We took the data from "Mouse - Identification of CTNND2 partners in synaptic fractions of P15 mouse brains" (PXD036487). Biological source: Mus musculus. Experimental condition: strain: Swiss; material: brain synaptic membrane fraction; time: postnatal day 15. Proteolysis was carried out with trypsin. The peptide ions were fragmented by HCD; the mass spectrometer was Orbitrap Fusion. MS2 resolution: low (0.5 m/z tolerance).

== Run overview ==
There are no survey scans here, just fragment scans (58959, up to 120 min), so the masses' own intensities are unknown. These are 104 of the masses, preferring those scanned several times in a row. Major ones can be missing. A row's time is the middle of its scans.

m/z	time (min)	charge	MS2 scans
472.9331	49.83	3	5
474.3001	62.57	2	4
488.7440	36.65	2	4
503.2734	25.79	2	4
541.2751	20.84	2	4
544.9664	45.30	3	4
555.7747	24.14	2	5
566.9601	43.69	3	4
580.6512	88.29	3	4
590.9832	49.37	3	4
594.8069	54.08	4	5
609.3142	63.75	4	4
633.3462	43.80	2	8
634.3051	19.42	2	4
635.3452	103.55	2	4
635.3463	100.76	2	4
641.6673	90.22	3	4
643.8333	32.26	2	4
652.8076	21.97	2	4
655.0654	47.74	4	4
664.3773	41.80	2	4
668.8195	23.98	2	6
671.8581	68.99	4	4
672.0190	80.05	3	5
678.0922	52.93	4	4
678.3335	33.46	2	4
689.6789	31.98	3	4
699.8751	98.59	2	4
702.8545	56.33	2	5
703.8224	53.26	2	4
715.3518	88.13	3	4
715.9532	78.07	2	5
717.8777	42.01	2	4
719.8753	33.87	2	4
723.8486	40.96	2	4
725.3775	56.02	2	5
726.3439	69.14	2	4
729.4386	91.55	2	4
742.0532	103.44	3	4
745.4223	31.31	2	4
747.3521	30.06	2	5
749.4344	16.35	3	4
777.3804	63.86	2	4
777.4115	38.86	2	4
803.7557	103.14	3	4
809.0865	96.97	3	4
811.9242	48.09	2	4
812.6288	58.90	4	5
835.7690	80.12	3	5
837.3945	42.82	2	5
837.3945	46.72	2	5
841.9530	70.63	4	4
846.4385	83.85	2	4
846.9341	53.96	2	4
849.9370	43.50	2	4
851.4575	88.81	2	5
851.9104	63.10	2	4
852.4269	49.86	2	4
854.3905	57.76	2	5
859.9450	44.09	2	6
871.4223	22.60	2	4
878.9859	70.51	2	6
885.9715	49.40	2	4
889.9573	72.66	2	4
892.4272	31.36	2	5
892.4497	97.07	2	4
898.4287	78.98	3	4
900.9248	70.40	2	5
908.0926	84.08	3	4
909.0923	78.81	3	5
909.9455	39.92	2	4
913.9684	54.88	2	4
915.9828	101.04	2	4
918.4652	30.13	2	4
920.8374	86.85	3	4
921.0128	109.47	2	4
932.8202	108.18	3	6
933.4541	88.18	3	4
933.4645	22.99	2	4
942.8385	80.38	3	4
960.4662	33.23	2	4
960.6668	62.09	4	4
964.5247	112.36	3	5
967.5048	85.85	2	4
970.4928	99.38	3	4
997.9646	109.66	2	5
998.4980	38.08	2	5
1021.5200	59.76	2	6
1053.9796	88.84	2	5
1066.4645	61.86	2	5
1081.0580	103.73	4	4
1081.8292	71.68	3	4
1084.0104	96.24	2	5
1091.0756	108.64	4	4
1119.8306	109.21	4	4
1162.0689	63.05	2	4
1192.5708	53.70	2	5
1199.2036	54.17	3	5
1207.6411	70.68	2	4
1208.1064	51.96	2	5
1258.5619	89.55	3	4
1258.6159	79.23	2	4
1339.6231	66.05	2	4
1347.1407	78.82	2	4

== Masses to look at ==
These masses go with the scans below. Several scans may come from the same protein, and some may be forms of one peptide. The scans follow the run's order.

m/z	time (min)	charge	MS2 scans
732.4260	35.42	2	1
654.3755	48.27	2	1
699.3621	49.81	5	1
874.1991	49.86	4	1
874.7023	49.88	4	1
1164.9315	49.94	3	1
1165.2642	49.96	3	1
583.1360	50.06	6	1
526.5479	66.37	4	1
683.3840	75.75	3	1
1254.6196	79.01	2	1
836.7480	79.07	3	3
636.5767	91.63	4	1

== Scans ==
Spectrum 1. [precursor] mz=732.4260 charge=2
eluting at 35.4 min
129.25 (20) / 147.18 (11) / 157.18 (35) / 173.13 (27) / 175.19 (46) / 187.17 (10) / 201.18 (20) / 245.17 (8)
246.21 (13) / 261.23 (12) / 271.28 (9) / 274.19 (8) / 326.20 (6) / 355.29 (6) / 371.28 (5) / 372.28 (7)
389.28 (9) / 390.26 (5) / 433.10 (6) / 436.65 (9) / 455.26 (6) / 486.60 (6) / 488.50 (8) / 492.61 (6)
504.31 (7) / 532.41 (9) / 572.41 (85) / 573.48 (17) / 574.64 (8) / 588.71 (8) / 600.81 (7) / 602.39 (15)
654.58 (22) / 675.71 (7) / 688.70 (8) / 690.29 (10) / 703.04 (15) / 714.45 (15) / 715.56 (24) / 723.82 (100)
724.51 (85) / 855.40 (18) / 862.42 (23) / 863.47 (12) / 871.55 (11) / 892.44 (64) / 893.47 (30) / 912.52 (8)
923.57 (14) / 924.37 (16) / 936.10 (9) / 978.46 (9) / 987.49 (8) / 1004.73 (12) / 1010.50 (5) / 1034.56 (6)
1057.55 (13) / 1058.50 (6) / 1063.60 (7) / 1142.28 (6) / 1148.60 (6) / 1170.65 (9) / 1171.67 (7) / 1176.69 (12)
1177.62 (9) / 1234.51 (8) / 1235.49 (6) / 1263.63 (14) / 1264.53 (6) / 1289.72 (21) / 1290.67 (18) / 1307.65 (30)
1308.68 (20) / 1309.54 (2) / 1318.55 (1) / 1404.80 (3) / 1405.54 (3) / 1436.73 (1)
Potential peptides:
1) RHLLLGSDNGIIR	0.99
Ion assignments: a1 129.25, y1-H2O 157.18, y1 175.19, b3-H2O 389.28, b10++ 532.41, y5 572.41, y5 isotope 573.48, y12++ 654.58, b6 690.29, p-H2O++ 723.82, b8 892.44, b8 isotope 893.47, y10 1057.55, y10 isotope 1058.50, b10 1063.60, a11 1148.60, y11 1170.65, y11 isotope 1171.67, b11 1176.69, b11 isotope 1177.62, b12 1289.72, b12 isotope 1290.67, y12 1307.65, y12 isotope 1308.68

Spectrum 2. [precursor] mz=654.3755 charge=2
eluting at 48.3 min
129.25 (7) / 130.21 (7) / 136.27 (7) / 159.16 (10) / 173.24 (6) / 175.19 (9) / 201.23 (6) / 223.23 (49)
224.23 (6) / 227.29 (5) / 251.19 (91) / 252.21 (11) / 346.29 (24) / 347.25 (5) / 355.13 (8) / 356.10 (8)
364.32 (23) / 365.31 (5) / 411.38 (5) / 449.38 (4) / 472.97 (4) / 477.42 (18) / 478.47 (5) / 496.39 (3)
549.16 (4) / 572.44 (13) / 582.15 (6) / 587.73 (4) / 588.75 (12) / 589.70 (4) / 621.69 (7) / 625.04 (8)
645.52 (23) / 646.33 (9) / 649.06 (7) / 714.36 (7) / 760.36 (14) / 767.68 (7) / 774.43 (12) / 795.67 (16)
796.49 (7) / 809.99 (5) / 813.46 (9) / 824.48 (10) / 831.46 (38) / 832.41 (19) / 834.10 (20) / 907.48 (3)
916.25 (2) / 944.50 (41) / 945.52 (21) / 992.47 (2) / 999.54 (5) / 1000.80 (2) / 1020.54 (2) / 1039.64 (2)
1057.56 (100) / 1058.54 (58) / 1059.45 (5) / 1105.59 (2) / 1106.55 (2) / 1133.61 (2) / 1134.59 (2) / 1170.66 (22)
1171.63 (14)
Against scan 1, the neutral mass is about 156.10 Da lighter. The peaks in common include that scan's y1, y5, y10 and y11. Shifted by that mass: scan 1's b10 to 907.48 (b9 here), b11 to 1020.54 (b10 here), b12 to 1133.61 (b11 here).
Potential peptides:
1) HLLLGSDNGIIR	0.99
Ion assignments: y1 175.19, a2 223.23, b2 251.19, b3-H2O 346.29, b3 364.32, b3 isotope 365.31, a4 449.38, y9++ 472.97, b4 477.42, b4 isotope 478.47, y5 572.44, p-H2O++ 645.52, y7 774.43, y8-H2O 813.46, y8 831.46, b9 907.48, y9 944.50, y9 isotope 945.52, b10 1020.54, y10-H2O 1039.64, y10 1057.56, y10 isotope 1058.54, b11 1133.61, b11 isotope 1134.59, y11 1170.66, y11 isotope 1171.63

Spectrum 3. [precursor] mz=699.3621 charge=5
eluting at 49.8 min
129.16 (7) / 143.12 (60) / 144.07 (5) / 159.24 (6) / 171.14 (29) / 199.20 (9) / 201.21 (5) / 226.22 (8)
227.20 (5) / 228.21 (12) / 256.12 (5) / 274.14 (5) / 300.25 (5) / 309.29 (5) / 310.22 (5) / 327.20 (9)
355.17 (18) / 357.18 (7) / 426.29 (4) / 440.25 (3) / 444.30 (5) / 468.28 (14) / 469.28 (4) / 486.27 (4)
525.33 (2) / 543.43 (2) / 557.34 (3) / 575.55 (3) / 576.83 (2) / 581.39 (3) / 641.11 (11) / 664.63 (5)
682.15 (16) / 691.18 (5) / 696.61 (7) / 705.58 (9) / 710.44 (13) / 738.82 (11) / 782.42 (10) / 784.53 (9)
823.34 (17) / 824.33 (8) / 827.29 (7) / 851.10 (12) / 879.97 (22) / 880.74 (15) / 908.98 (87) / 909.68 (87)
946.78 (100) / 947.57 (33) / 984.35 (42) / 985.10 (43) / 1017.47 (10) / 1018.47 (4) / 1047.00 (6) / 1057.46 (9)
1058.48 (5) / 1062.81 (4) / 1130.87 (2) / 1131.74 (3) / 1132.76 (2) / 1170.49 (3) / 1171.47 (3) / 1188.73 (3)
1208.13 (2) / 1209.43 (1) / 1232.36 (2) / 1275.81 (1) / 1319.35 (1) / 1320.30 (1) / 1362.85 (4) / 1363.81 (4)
Potential peptides:
1) AVEGSVLISSSSDHSLTVWKELEQKPTHHYK	0.99
Ion assignments: y1-H2O 129.16, a2 143.12, immonium W 159.24, b2 171.14, b3 300.25, y2 310.22, b4 357.18, b5-H2O 426.29, b5 444.30, b6-H2O 525.33, b6 543.43, y10++ 641.11, y11++ 705.58, b21+++ 738.82, y6 782.42, y21+++ 851.10, y22+++ 879.97, y23+++ 908.98, y24+++ 946.78, y25+++ 984.35, y26+++ 1017.47, y17++ 1062.81, y19++ 1188.73, y23++ 1362.85

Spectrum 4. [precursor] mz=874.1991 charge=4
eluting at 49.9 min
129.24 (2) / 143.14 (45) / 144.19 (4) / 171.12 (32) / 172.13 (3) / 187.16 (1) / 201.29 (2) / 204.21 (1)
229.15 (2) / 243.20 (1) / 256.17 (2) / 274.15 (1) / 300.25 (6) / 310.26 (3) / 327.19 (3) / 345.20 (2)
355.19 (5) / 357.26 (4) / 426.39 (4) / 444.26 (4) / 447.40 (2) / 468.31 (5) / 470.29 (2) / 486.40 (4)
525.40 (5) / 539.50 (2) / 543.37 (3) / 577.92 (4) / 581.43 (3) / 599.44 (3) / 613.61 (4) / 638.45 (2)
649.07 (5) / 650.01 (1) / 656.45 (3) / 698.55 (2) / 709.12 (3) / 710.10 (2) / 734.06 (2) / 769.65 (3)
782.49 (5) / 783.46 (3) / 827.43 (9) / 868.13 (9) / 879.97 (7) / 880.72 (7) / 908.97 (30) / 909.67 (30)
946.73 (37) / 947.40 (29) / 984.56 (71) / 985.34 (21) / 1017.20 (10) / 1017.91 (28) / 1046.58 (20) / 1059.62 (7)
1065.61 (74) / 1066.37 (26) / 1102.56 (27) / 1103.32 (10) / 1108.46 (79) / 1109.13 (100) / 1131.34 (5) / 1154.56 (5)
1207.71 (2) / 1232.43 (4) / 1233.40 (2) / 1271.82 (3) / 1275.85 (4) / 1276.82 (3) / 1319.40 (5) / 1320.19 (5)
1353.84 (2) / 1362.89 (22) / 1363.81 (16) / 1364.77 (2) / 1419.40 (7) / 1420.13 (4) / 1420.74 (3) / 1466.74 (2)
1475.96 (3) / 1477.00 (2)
Potential peptides:
1) AVEGSVLISSSSDHSLTVWKELEQKPTHHYK with an M+1 precursor	0.98
Ion assignments: a2 143.14, b2 171.12, b3 300.25, y2 310.26, b4 357.26, b5 444.26, b6-H2O 525.40, b6 543.37, b7 656.45, y6 782.49, y6 isotope 783.46, y22+++ 879.97, y23+++ 908.97, y24+++ 946.73, y25+++ 984.56, y26+++ 1017.20, y27+++ 1046.58, y28+++ 1065.61, y29-H2O+++ or y29-NH3+++ 1102.56, y29+++ 1108.46, y18++ 1131.34, b22-H2O++ 1154.56, y21++ 1275.85, y22++ 1319.40, y23++ 1362.89, y24++ 1419.40, y25++ 1475.96

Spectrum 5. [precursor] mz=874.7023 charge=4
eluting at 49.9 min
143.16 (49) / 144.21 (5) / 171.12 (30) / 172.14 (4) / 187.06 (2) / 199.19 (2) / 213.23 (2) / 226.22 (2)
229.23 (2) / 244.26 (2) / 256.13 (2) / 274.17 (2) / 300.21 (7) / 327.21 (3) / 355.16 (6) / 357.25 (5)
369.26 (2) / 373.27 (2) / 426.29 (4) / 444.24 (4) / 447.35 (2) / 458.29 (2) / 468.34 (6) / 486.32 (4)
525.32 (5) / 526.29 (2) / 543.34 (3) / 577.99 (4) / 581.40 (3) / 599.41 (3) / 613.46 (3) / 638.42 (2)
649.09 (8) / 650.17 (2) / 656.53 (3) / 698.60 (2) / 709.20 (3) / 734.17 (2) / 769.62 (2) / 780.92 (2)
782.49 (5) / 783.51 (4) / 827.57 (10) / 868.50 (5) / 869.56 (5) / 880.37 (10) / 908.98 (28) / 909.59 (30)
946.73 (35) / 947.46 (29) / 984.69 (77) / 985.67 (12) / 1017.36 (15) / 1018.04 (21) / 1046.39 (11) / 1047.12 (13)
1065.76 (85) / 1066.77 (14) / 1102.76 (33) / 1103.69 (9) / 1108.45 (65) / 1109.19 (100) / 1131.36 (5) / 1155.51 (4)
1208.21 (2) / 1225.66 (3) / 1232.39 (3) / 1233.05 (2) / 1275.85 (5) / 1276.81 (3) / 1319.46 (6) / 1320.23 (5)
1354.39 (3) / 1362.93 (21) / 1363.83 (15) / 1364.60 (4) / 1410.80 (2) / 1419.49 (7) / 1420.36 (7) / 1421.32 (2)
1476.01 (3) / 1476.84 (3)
Potential peptides:
1) AVEGSVLISSSSDHSLTVWKELEQKPTHHYK with an M+3 precursor	0.90
Ion assignments: a2 143.16, b2 171.12, b3 300.21, b4 357.25, b5-H2O 426.29, b5 444.24, y3 447.35, b6-H2O 525.32, b6-H2O isotope 526.29, b6 543.34, b7 656.53, y6 782.49, y23+++ 908.98, y24+++ 946.73, y26+++ 1017.36, y27+++ 1046.39, y29+++ 1108.45, y18++ 1131.36, y21++ 1275.85, y22++ 1319.46, y23++ 1362.93, y24++ 1419.49, y25++ 1476.01

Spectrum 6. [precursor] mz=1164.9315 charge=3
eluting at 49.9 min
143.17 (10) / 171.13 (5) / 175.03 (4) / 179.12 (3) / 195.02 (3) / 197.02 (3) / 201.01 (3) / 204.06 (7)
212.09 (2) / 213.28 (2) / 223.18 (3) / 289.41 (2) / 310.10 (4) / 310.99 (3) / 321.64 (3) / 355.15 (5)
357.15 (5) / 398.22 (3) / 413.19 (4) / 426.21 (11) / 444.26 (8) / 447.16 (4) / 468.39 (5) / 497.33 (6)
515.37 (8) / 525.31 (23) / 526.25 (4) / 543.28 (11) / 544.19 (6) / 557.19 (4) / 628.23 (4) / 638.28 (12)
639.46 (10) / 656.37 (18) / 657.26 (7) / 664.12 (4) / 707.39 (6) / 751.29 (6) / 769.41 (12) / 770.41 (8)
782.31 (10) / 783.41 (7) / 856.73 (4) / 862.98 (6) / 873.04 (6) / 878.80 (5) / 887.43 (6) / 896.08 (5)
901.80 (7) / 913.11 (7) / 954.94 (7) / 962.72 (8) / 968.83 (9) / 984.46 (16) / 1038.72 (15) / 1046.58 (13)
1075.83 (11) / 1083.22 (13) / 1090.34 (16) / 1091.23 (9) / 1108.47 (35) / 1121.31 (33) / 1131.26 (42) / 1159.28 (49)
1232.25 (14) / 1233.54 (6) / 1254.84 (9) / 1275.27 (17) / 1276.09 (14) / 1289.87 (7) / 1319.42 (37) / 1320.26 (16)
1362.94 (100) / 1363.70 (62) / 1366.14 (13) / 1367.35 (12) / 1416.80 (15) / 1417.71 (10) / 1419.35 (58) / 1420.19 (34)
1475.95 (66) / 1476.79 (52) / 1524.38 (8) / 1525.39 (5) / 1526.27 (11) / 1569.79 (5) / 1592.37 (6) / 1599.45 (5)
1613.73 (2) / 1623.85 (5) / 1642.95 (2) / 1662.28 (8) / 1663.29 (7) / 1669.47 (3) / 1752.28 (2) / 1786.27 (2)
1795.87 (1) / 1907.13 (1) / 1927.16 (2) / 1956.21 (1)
Same neutral mass as scan 3, at another charge and at about the same time. The peaks in common include that scan's b2, b4, b5, b6, y2, y6, y23++ and y25+++.
Potential peptides:
1) AVEGSVLISSSSDHSLTVWKELEQKPTHHYK	0.99
Ion assignments: a2 143.17, b2 171.13, y2 310.10, b4 357.15, b5-H2O 426.21, b5 444.26, y3 447.16, b6-H2O 525.31, b6-H2O isotope 526.25, b6 543.28, b7-H2O 638.28, b7 656.37, b7 isotope 657.26, b8 769.41, b8 isotope 770.41, y6 782.31, y15++ 962.72, y25+++ 984.46, y8 1038.72, y27+++ 1046.58, y29+++ 1108.47, y18++ 1131.26, p-H2O+++ 1159.28, y20++ 1232.25, y22++ 1319.42, y23++ 1362.94, y24++ 1419.35, y25++ 1475.95, b16 1569.79, b29++ 1592.37, y29++ 1662.28

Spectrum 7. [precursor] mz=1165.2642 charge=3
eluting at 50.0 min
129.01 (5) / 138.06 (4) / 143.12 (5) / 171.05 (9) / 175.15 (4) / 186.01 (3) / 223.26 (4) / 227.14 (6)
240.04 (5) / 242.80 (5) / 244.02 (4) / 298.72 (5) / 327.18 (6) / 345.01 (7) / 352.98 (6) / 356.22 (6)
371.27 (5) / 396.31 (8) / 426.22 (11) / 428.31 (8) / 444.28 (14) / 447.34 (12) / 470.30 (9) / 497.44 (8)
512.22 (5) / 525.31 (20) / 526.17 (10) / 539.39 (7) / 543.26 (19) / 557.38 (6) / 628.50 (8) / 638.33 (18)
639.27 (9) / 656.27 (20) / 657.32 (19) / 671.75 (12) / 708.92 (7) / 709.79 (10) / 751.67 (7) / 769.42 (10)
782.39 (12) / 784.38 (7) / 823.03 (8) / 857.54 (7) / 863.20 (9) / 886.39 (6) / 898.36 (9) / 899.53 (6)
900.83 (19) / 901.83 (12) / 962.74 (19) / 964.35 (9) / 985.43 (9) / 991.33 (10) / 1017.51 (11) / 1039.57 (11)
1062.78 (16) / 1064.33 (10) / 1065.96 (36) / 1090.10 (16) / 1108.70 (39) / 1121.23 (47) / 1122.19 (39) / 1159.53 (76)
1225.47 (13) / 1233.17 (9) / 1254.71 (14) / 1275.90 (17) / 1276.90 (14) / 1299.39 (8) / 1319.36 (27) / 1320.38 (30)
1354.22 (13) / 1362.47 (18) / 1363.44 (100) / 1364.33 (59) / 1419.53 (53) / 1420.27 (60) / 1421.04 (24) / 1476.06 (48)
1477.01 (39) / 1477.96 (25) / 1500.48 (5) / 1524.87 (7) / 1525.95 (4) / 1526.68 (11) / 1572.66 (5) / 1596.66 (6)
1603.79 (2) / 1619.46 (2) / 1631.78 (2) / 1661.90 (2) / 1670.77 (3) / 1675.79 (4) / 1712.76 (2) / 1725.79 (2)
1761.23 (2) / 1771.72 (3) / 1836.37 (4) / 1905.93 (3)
Potential peptides:
1) AVEGSVLISSSSDHSLTVWKELEQKPTHHYK with an M+1 precursor	0.80
2) AVEGSVLISSSSDHSLTVWKELEQ[Deamidated]KPTHHYK	0.10
The 1 Da shift has two readings: isotope or deamidation.
Ion assignments, assuming the first: y1-H2O 129.01, a2 143.12, b2 171.05, b5-H2O 426.22, b5 444.28, y3 447.34, b6-H2O 525.31, b6 543.26, b7-H2O 638.33, b7-H2O isotope 639.27, b7 656.27, y17+++ 708.92, b8 769.42, y6 782.39, y15++ 962.74, y26+++ 1017.51, y17++ 1062.78, y29+++ 1108.70, y21++ 1275.90, y22++ 1319.36, y23++ 1362.47, y24++ 1419.53, y25++ 1476.06, y29++ 1661.90, b17 1670.77, y15-H2O 1905.93

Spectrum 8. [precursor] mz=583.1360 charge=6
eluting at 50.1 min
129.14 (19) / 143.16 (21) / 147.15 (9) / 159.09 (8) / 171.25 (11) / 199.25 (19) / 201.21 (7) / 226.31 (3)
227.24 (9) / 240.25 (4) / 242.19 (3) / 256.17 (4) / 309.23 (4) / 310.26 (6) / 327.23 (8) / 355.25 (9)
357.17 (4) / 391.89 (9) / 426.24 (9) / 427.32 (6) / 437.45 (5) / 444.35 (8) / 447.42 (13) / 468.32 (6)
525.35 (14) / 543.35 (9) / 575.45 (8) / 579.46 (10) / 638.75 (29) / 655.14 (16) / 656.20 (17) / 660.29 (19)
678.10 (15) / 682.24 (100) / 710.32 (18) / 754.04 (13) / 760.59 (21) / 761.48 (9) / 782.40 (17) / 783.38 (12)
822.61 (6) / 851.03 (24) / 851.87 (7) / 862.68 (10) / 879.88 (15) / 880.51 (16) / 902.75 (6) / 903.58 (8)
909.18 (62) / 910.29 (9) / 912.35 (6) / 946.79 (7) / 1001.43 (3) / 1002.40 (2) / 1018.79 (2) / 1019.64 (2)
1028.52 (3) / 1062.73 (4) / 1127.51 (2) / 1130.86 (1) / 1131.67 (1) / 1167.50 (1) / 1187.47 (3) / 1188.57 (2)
Potential peptides:
1) AVEGSVLISSSSDHSLTVWKELEQKPTHHYK with an M+1 precursor	0.99
Ion assignments: y1-H2O 129.14, a2 143.16, y1 147.15, immonium W 159.09, b2 171.25, y2 310.26, b4 357.17, y6++ 391.89, b5-H2O 426.24, b5 444.35, y3 447.42, b6-H2O 525.35, b6 543.35, b7 656.20, y6 782.40, y21+++ 851.03, y13++ 862.68, y22+++ 879.88, y23+++ 909.18, y24+++ 946.79, y17++ 1062.73

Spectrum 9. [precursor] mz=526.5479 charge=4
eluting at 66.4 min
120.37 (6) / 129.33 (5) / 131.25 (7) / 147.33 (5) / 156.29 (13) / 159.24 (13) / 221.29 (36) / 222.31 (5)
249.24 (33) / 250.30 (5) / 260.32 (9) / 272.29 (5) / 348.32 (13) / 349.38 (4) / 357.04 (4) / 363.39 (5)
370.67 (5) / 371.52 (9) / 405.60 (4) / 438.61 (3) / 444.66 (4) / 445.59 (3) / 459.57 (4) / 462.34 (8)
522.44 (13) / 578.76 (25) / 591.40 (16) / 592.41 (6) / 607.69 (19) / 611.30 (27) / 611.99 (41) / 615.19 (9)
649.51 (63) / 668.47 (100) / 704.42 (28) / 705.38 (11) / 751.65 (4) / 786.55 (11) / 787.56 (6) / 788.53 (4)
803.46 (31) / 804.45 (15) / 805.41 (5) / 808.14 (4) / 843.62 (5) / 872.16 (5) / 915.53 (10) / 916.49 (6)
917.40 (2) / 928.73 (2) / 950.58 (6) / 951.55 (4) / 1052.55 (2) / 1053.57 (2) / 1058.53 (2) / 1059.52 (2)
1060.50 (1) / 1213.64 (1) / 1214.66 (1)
Potential peptides:
1) TGLVLRGWPAHEGDILQIK	0.99
Ion assignments: y1-H2O 129.33, y1 147.33, y2 260.32, b3 272.29, b4 371.52, p-H2O++++ 522.44, y15+++ 578.76, y11++ 611.30, y17+++ 649.51, y18+++ 668.47, y7 786.55, y7 isotope 787.56, y8 915.53, y8 isotope 916.49, y9 1052.55, y9 isotope 1053.57

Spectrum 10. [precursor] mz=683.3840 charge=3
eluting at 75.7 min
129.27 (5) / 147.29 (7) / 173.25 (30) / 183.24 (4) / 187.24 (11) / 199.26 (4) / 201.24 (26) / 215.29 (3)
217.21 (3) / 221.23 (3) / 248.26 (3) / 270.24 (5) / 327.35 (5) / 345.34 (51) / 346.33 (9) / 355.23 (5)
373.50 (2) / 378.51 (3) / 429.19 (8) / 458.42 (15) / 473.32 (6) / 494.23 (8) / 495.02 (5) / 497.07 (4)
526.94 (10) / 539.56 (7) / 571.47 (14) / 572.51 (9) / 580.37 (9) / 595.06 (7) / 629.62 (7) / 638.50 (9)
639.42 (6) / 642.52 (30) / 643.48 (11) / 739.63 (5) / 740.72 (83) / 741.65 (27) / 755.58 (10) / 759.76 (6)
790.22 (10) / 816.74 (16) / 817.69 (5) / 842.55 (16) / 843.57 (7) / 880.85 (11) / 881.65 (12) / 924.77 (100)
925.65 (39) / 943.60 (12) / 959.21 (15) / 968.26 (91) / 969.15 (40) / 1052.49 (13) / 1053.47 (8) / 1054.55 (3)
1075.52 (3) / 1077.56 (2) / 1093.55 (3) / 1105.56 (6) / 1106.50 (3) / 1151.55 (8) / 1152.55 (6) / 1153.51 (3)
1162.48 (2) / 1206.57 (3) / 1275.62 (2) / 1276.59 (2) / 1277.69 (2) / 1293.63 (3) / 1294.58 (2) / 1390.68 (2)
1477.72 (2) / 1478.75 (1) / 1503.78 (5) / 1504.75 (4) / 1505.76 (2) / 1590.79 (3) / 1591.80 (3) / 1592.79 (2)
Potential peptides:
1) LSSENFRGTLTSLALLPTK	0.99
Ion assignments: y1-H2O 129.27, y1 147.29, a2 or y3++ 173.25, b2-H2O 183.24, b2 201.24, y2 248.26, b3-H2O 270.24, y3-H2O 327.35, y3 345.34, y7++ 378.51, y4 458.42, b9++ 497.07, y5 571.47, b11-H2O++ 595.06, b12-H2O++ 638.50, y6 642.52, y6 isotope 643.48, b14++ 739.63, y7 755.58, y14++ 759.76, y15++ 816.74, y8 842.55, y16++ 880.85, y17++ 924.77, y9 943.60, y18-H2O++ 959.21, y18++ 968.26, b10 1105.56, b10 isotope 1106.50, b11 1206.57, b12 1293.63, b12 isotope 1294.58, b14 1477.72, b14 isotope 1478.75, b15 1590.79, b15 isotope 1591.80

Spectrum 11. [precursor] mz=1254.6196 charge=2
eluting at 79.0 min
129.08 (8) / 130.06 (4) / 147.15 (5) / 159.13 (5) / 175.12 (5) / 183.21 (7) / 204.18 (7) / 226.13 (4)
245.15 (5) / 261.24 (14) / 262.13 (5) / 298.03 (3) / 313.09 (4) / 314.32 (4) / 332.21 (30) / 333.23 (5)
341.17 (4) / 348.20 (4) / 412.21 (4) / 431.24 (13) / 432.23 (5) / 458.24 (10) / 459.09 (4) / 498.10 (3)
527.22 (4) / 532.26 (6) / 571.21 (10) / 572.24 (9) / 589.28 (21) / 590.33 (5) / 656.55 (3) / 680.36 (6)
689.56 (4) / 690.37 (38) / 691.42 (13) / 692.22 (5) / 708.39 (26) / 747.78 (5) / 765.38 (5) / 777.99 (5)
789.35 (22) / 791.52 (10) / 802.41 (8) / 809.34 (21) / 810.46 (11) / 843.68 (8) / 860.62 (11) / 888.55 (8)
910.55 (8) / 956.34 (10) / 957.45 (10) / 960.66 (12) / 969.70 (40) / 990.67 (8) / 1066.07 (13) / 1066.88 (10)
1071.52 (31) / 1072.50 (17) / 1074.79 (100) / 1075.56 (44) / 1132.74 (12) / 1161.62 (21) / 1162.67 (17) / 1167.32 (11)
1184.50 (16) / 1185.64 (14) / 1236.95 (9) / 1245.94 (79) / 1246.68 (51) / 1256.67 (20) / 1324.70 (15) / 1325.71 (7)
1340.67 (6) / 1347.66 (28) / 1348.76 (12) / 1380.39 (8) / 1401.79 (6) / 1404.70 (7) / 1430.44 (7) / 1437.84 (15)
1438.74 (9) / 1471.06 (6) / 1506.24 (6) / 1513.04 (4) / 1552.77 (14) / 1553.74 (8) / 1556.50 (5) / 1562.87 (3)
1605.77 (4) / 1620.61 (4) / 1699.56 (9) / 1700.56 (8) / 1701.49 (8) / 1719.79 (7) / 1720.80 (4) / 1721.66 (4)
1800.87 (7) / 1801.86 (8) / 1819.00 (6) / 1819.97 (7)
Potential peptides:
1) SASDPIHTFDLYGSEVVTGTVANK	0.99
Ion assignments: y1-H2O 129.08, y1 147.15, b2 159.13, y2 261.24, y3 332.21, y4 431.24, y4 isotope 432.23, b5 458.24, b5 isotope 459.09, y5 532.26, b6 571.21, y6 589.28, y6 isotope 590.33, a7 680.36, y7 690.37, y7 isotope 691.42, b7 708.39, y8 789.35, b8-H2O 791.52, b8 809.34, b8 isotope 810.46, b16++ 860.62, y9 888.55, b9 956.34, b18++ or y18-H2O++ 960.66, y18++ 969.70, b10 1071.52, b10 isotope 1072.50, y20++ 1074.79, y12 1161.62, y12 isotope 1162.67, b11 1184.50, b11 isotope 1185.64, p-H2O++ 1245.94, y13 1324.70, y13 isotope 1325.71, b12 1347.66, b12 isotope 1348.76, b13 1404.70, y14 1437.84, y14 isotope 1438.74, y15 1552.77, y15 isotope 1553.74, b15 1620.61, b16 1719.79, b16 isotope 1720.80, b17 1819.00, b17 isotope 1819.97

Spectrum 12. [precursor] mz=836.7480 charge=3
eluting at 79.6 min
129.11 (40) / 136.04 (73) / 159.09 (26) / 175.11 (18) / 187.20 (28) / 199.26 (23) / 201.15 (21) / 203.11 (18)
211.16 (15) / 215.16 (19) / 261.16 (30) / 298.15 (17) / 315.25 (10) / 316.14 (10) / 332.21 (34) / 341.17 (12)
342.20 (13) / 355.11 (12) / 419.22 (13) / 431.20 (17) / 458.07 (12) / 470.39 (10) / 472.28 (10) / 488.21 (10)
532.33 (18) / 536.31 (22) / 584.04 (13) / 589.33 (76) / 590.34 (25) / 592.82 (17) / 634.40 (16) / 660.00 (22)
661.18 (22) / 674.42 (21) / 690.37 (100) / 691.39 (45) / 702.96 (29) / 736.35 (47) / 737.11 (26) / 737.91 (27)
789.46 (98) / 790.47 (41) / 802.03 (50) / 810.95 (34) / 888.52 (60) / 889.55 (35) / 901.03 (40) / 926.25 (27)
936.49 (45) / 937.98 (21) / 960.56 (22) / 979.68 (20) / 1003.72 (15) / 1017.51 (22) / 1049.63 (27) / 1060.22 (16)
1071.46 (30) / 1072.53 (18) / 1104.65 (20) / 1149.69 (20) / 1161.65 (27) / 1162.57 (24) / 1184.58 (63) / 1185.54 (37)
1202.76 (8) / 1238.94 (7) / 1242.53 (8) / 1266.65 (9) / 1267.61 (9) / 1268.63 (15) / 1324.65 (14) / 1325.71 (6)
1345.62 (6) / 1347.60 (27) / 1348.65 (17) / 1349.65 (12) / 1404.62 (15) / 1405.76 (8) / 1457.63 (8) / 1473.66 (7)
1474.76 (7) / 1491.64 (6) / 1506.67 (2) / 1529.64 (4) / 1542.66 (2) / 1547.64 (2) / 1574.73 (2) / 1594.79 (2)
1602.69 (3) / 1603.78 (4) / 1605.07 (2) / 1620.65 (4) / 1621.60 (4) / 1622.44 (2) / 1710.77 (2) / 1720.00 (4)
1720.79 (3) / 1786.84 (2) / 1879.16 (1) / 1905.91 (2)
The same neutral mass as scan 11, in a different charge state. Shared peaks include scan 11's y4, y5, y6, y7, y8, y9, y12 and y13.
Potential peptides:
1) SASDPIHTFDLYGSEVVTGTVANK	0.99
Ion assignments: y1-H2O 129.11, immonium Y 136.04, b2 159.09, y2 261.16, y3-NH3 315.25, y3 332.21, y4 431.20, b5 458.07, y5 532.33, b10++ 536.31, y6 589.33, y6 isotope 590.34, b11++ 592.82, b12++ 674.42, y7 690.37, y7 isotope 691.39, b13++ 702.96, y8 789.46, y8 isotope 790.47, b15-H2O++ or y23-H2O+++ 802.03, b15++ 810.95, y9 888.52, y9 isotope 889.55, y17++ 901.03, b18++ or y18-H2O++ 960.56, y10 1017.51, b10 1071.46, b10 isotope 1072.53, y11 1104.65, y12 1161.65, y12 isotope 1162.57, b11 1184.58, b11 isotope 1185.54, y13 1324.65, y13 isotope 1325.71, b12 1347.60, b12 isotope 1348.65, b13 1404.62, b13 isotope 1405.76, b14-H2O 1473.66, b14 1491.64, b15-H2O 1602.69, b15 1620.65, b15 isotope 1621.60

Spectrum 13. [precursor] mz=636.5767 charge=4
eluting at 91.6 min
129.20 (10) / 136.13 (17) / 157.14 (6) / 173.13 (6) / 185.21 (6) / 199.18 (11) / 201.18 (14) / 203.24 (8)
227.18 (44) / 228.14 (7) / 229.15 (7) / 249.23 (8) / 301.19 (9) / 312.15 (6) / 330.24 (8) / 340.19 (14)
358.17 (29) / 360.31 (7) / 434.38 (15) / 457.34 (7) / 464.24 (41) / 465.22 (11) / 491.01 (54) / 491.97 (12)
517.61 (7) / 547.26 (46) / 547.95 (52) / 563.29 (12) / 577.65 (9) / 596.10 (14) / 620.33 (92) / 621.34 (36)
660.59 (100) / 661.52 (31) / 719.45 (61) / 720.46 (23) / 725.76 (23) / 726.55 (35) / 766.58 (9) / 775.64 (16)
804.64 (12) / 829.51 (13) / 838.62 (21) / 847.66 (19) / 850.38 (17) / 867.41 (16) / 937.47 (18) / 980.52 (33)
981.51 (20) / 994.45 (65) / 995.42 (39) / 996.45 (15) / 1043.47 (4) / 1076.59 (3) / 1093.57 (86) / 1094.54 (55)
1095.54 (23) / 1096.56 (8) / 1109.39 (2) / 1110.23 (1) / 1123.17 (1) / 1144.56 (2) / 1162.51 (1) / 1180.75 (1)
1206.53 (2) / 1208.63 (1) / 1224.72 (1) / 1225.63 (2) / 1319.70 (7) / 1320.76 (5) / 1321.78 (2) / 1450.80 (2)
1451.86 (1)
Potential peptides:
1) THLRDMIILPEMVGSMVGVYN[Ammonia-loss]GK	0.70
Ion assignments: y1-H2O 129.20, immonium Y 136.13, y3 301.19, b5++ 312.15, y7++ 360.31, b7++ 434.38, y4 464.24, y4 isotope 465.22, b8++ 491.01, b13+++ 517.61, y11++ 547.26, y5 563.29, b10++ 596.10, y6 620.33, y6 isotope 621.34, b11++ 660.59, y7 719.45, y7 isotope 720.46, b13-H2O++ 766.58, b13++ 775.64, b15-H2O++ 838.62, b15++ 847.66, y8 850.38, b7 867.41, y9 937.47, b8 980.52, b8 isotope 981.51, y10 994.45, y10 isotope 995.42, y11 1093.57, y11 isotope 1094.54, b11 1319.70, b11 isotope 1320.76

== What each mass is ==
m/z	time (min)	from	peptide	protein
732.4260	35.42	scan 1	RHLLLGSDNGIIR	Wdr81
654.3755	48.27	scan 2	HLLLGSDNGIIR	Wdr81
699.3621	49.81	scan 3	AVEGSVLISSSSDHSLTVWKELEQKPTHHYK	Wdr81
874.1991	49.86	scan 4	AVEGSVLISSSSDHSLTVWKELEQKPTHHYK with an M+1 precursor	Wdr81
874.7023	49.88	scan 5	AVEGSVLISSSSDHSLTVWKELEQKPTHHYK with an M+3 precursor	Wdr81
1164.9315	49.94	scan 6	AVEGSVLISSSSDHSLTVWKELEQKPTHHYK	Wdr81
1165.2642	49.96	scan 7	AVEGSVLISSSSDHSLTVWKELEQKPTHHYK with an M+1 precursor (uncertain)	Wdr81
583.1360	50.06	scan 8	AVEGSVLISSSSDHSLTVWKELEQKPTHHYK with an M+1 precursor	Wdr81
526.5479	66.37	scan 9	TGLVLRGWPAHEGDILQIK	Wdr81
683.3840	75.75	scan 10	LSSENFRGTLTSLALLPTK	Wdr81
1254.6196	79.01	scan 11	SASDPIHTFDLYGSEVVTGTVANK	Wdr81
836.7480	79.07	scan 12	SASDPIHTFDLYGSEVVTGTVANK	Wdr81
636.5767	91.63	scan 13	THLRDMIILPEMVGSMVGVYN[Ammonia-loss]GK (uncertain)	Rps15, if the peptide is right

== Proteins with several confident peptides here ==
- Scans 1, 2, 3, 4, 5, 6, 7, 8, 9, 10, 11 and 12: 6 peptides of WD repeat-containing protein 81 (Wdr81, Q5ND34). These scans cover residues 1810-1883 and 1900-1931 of its 1934 residues.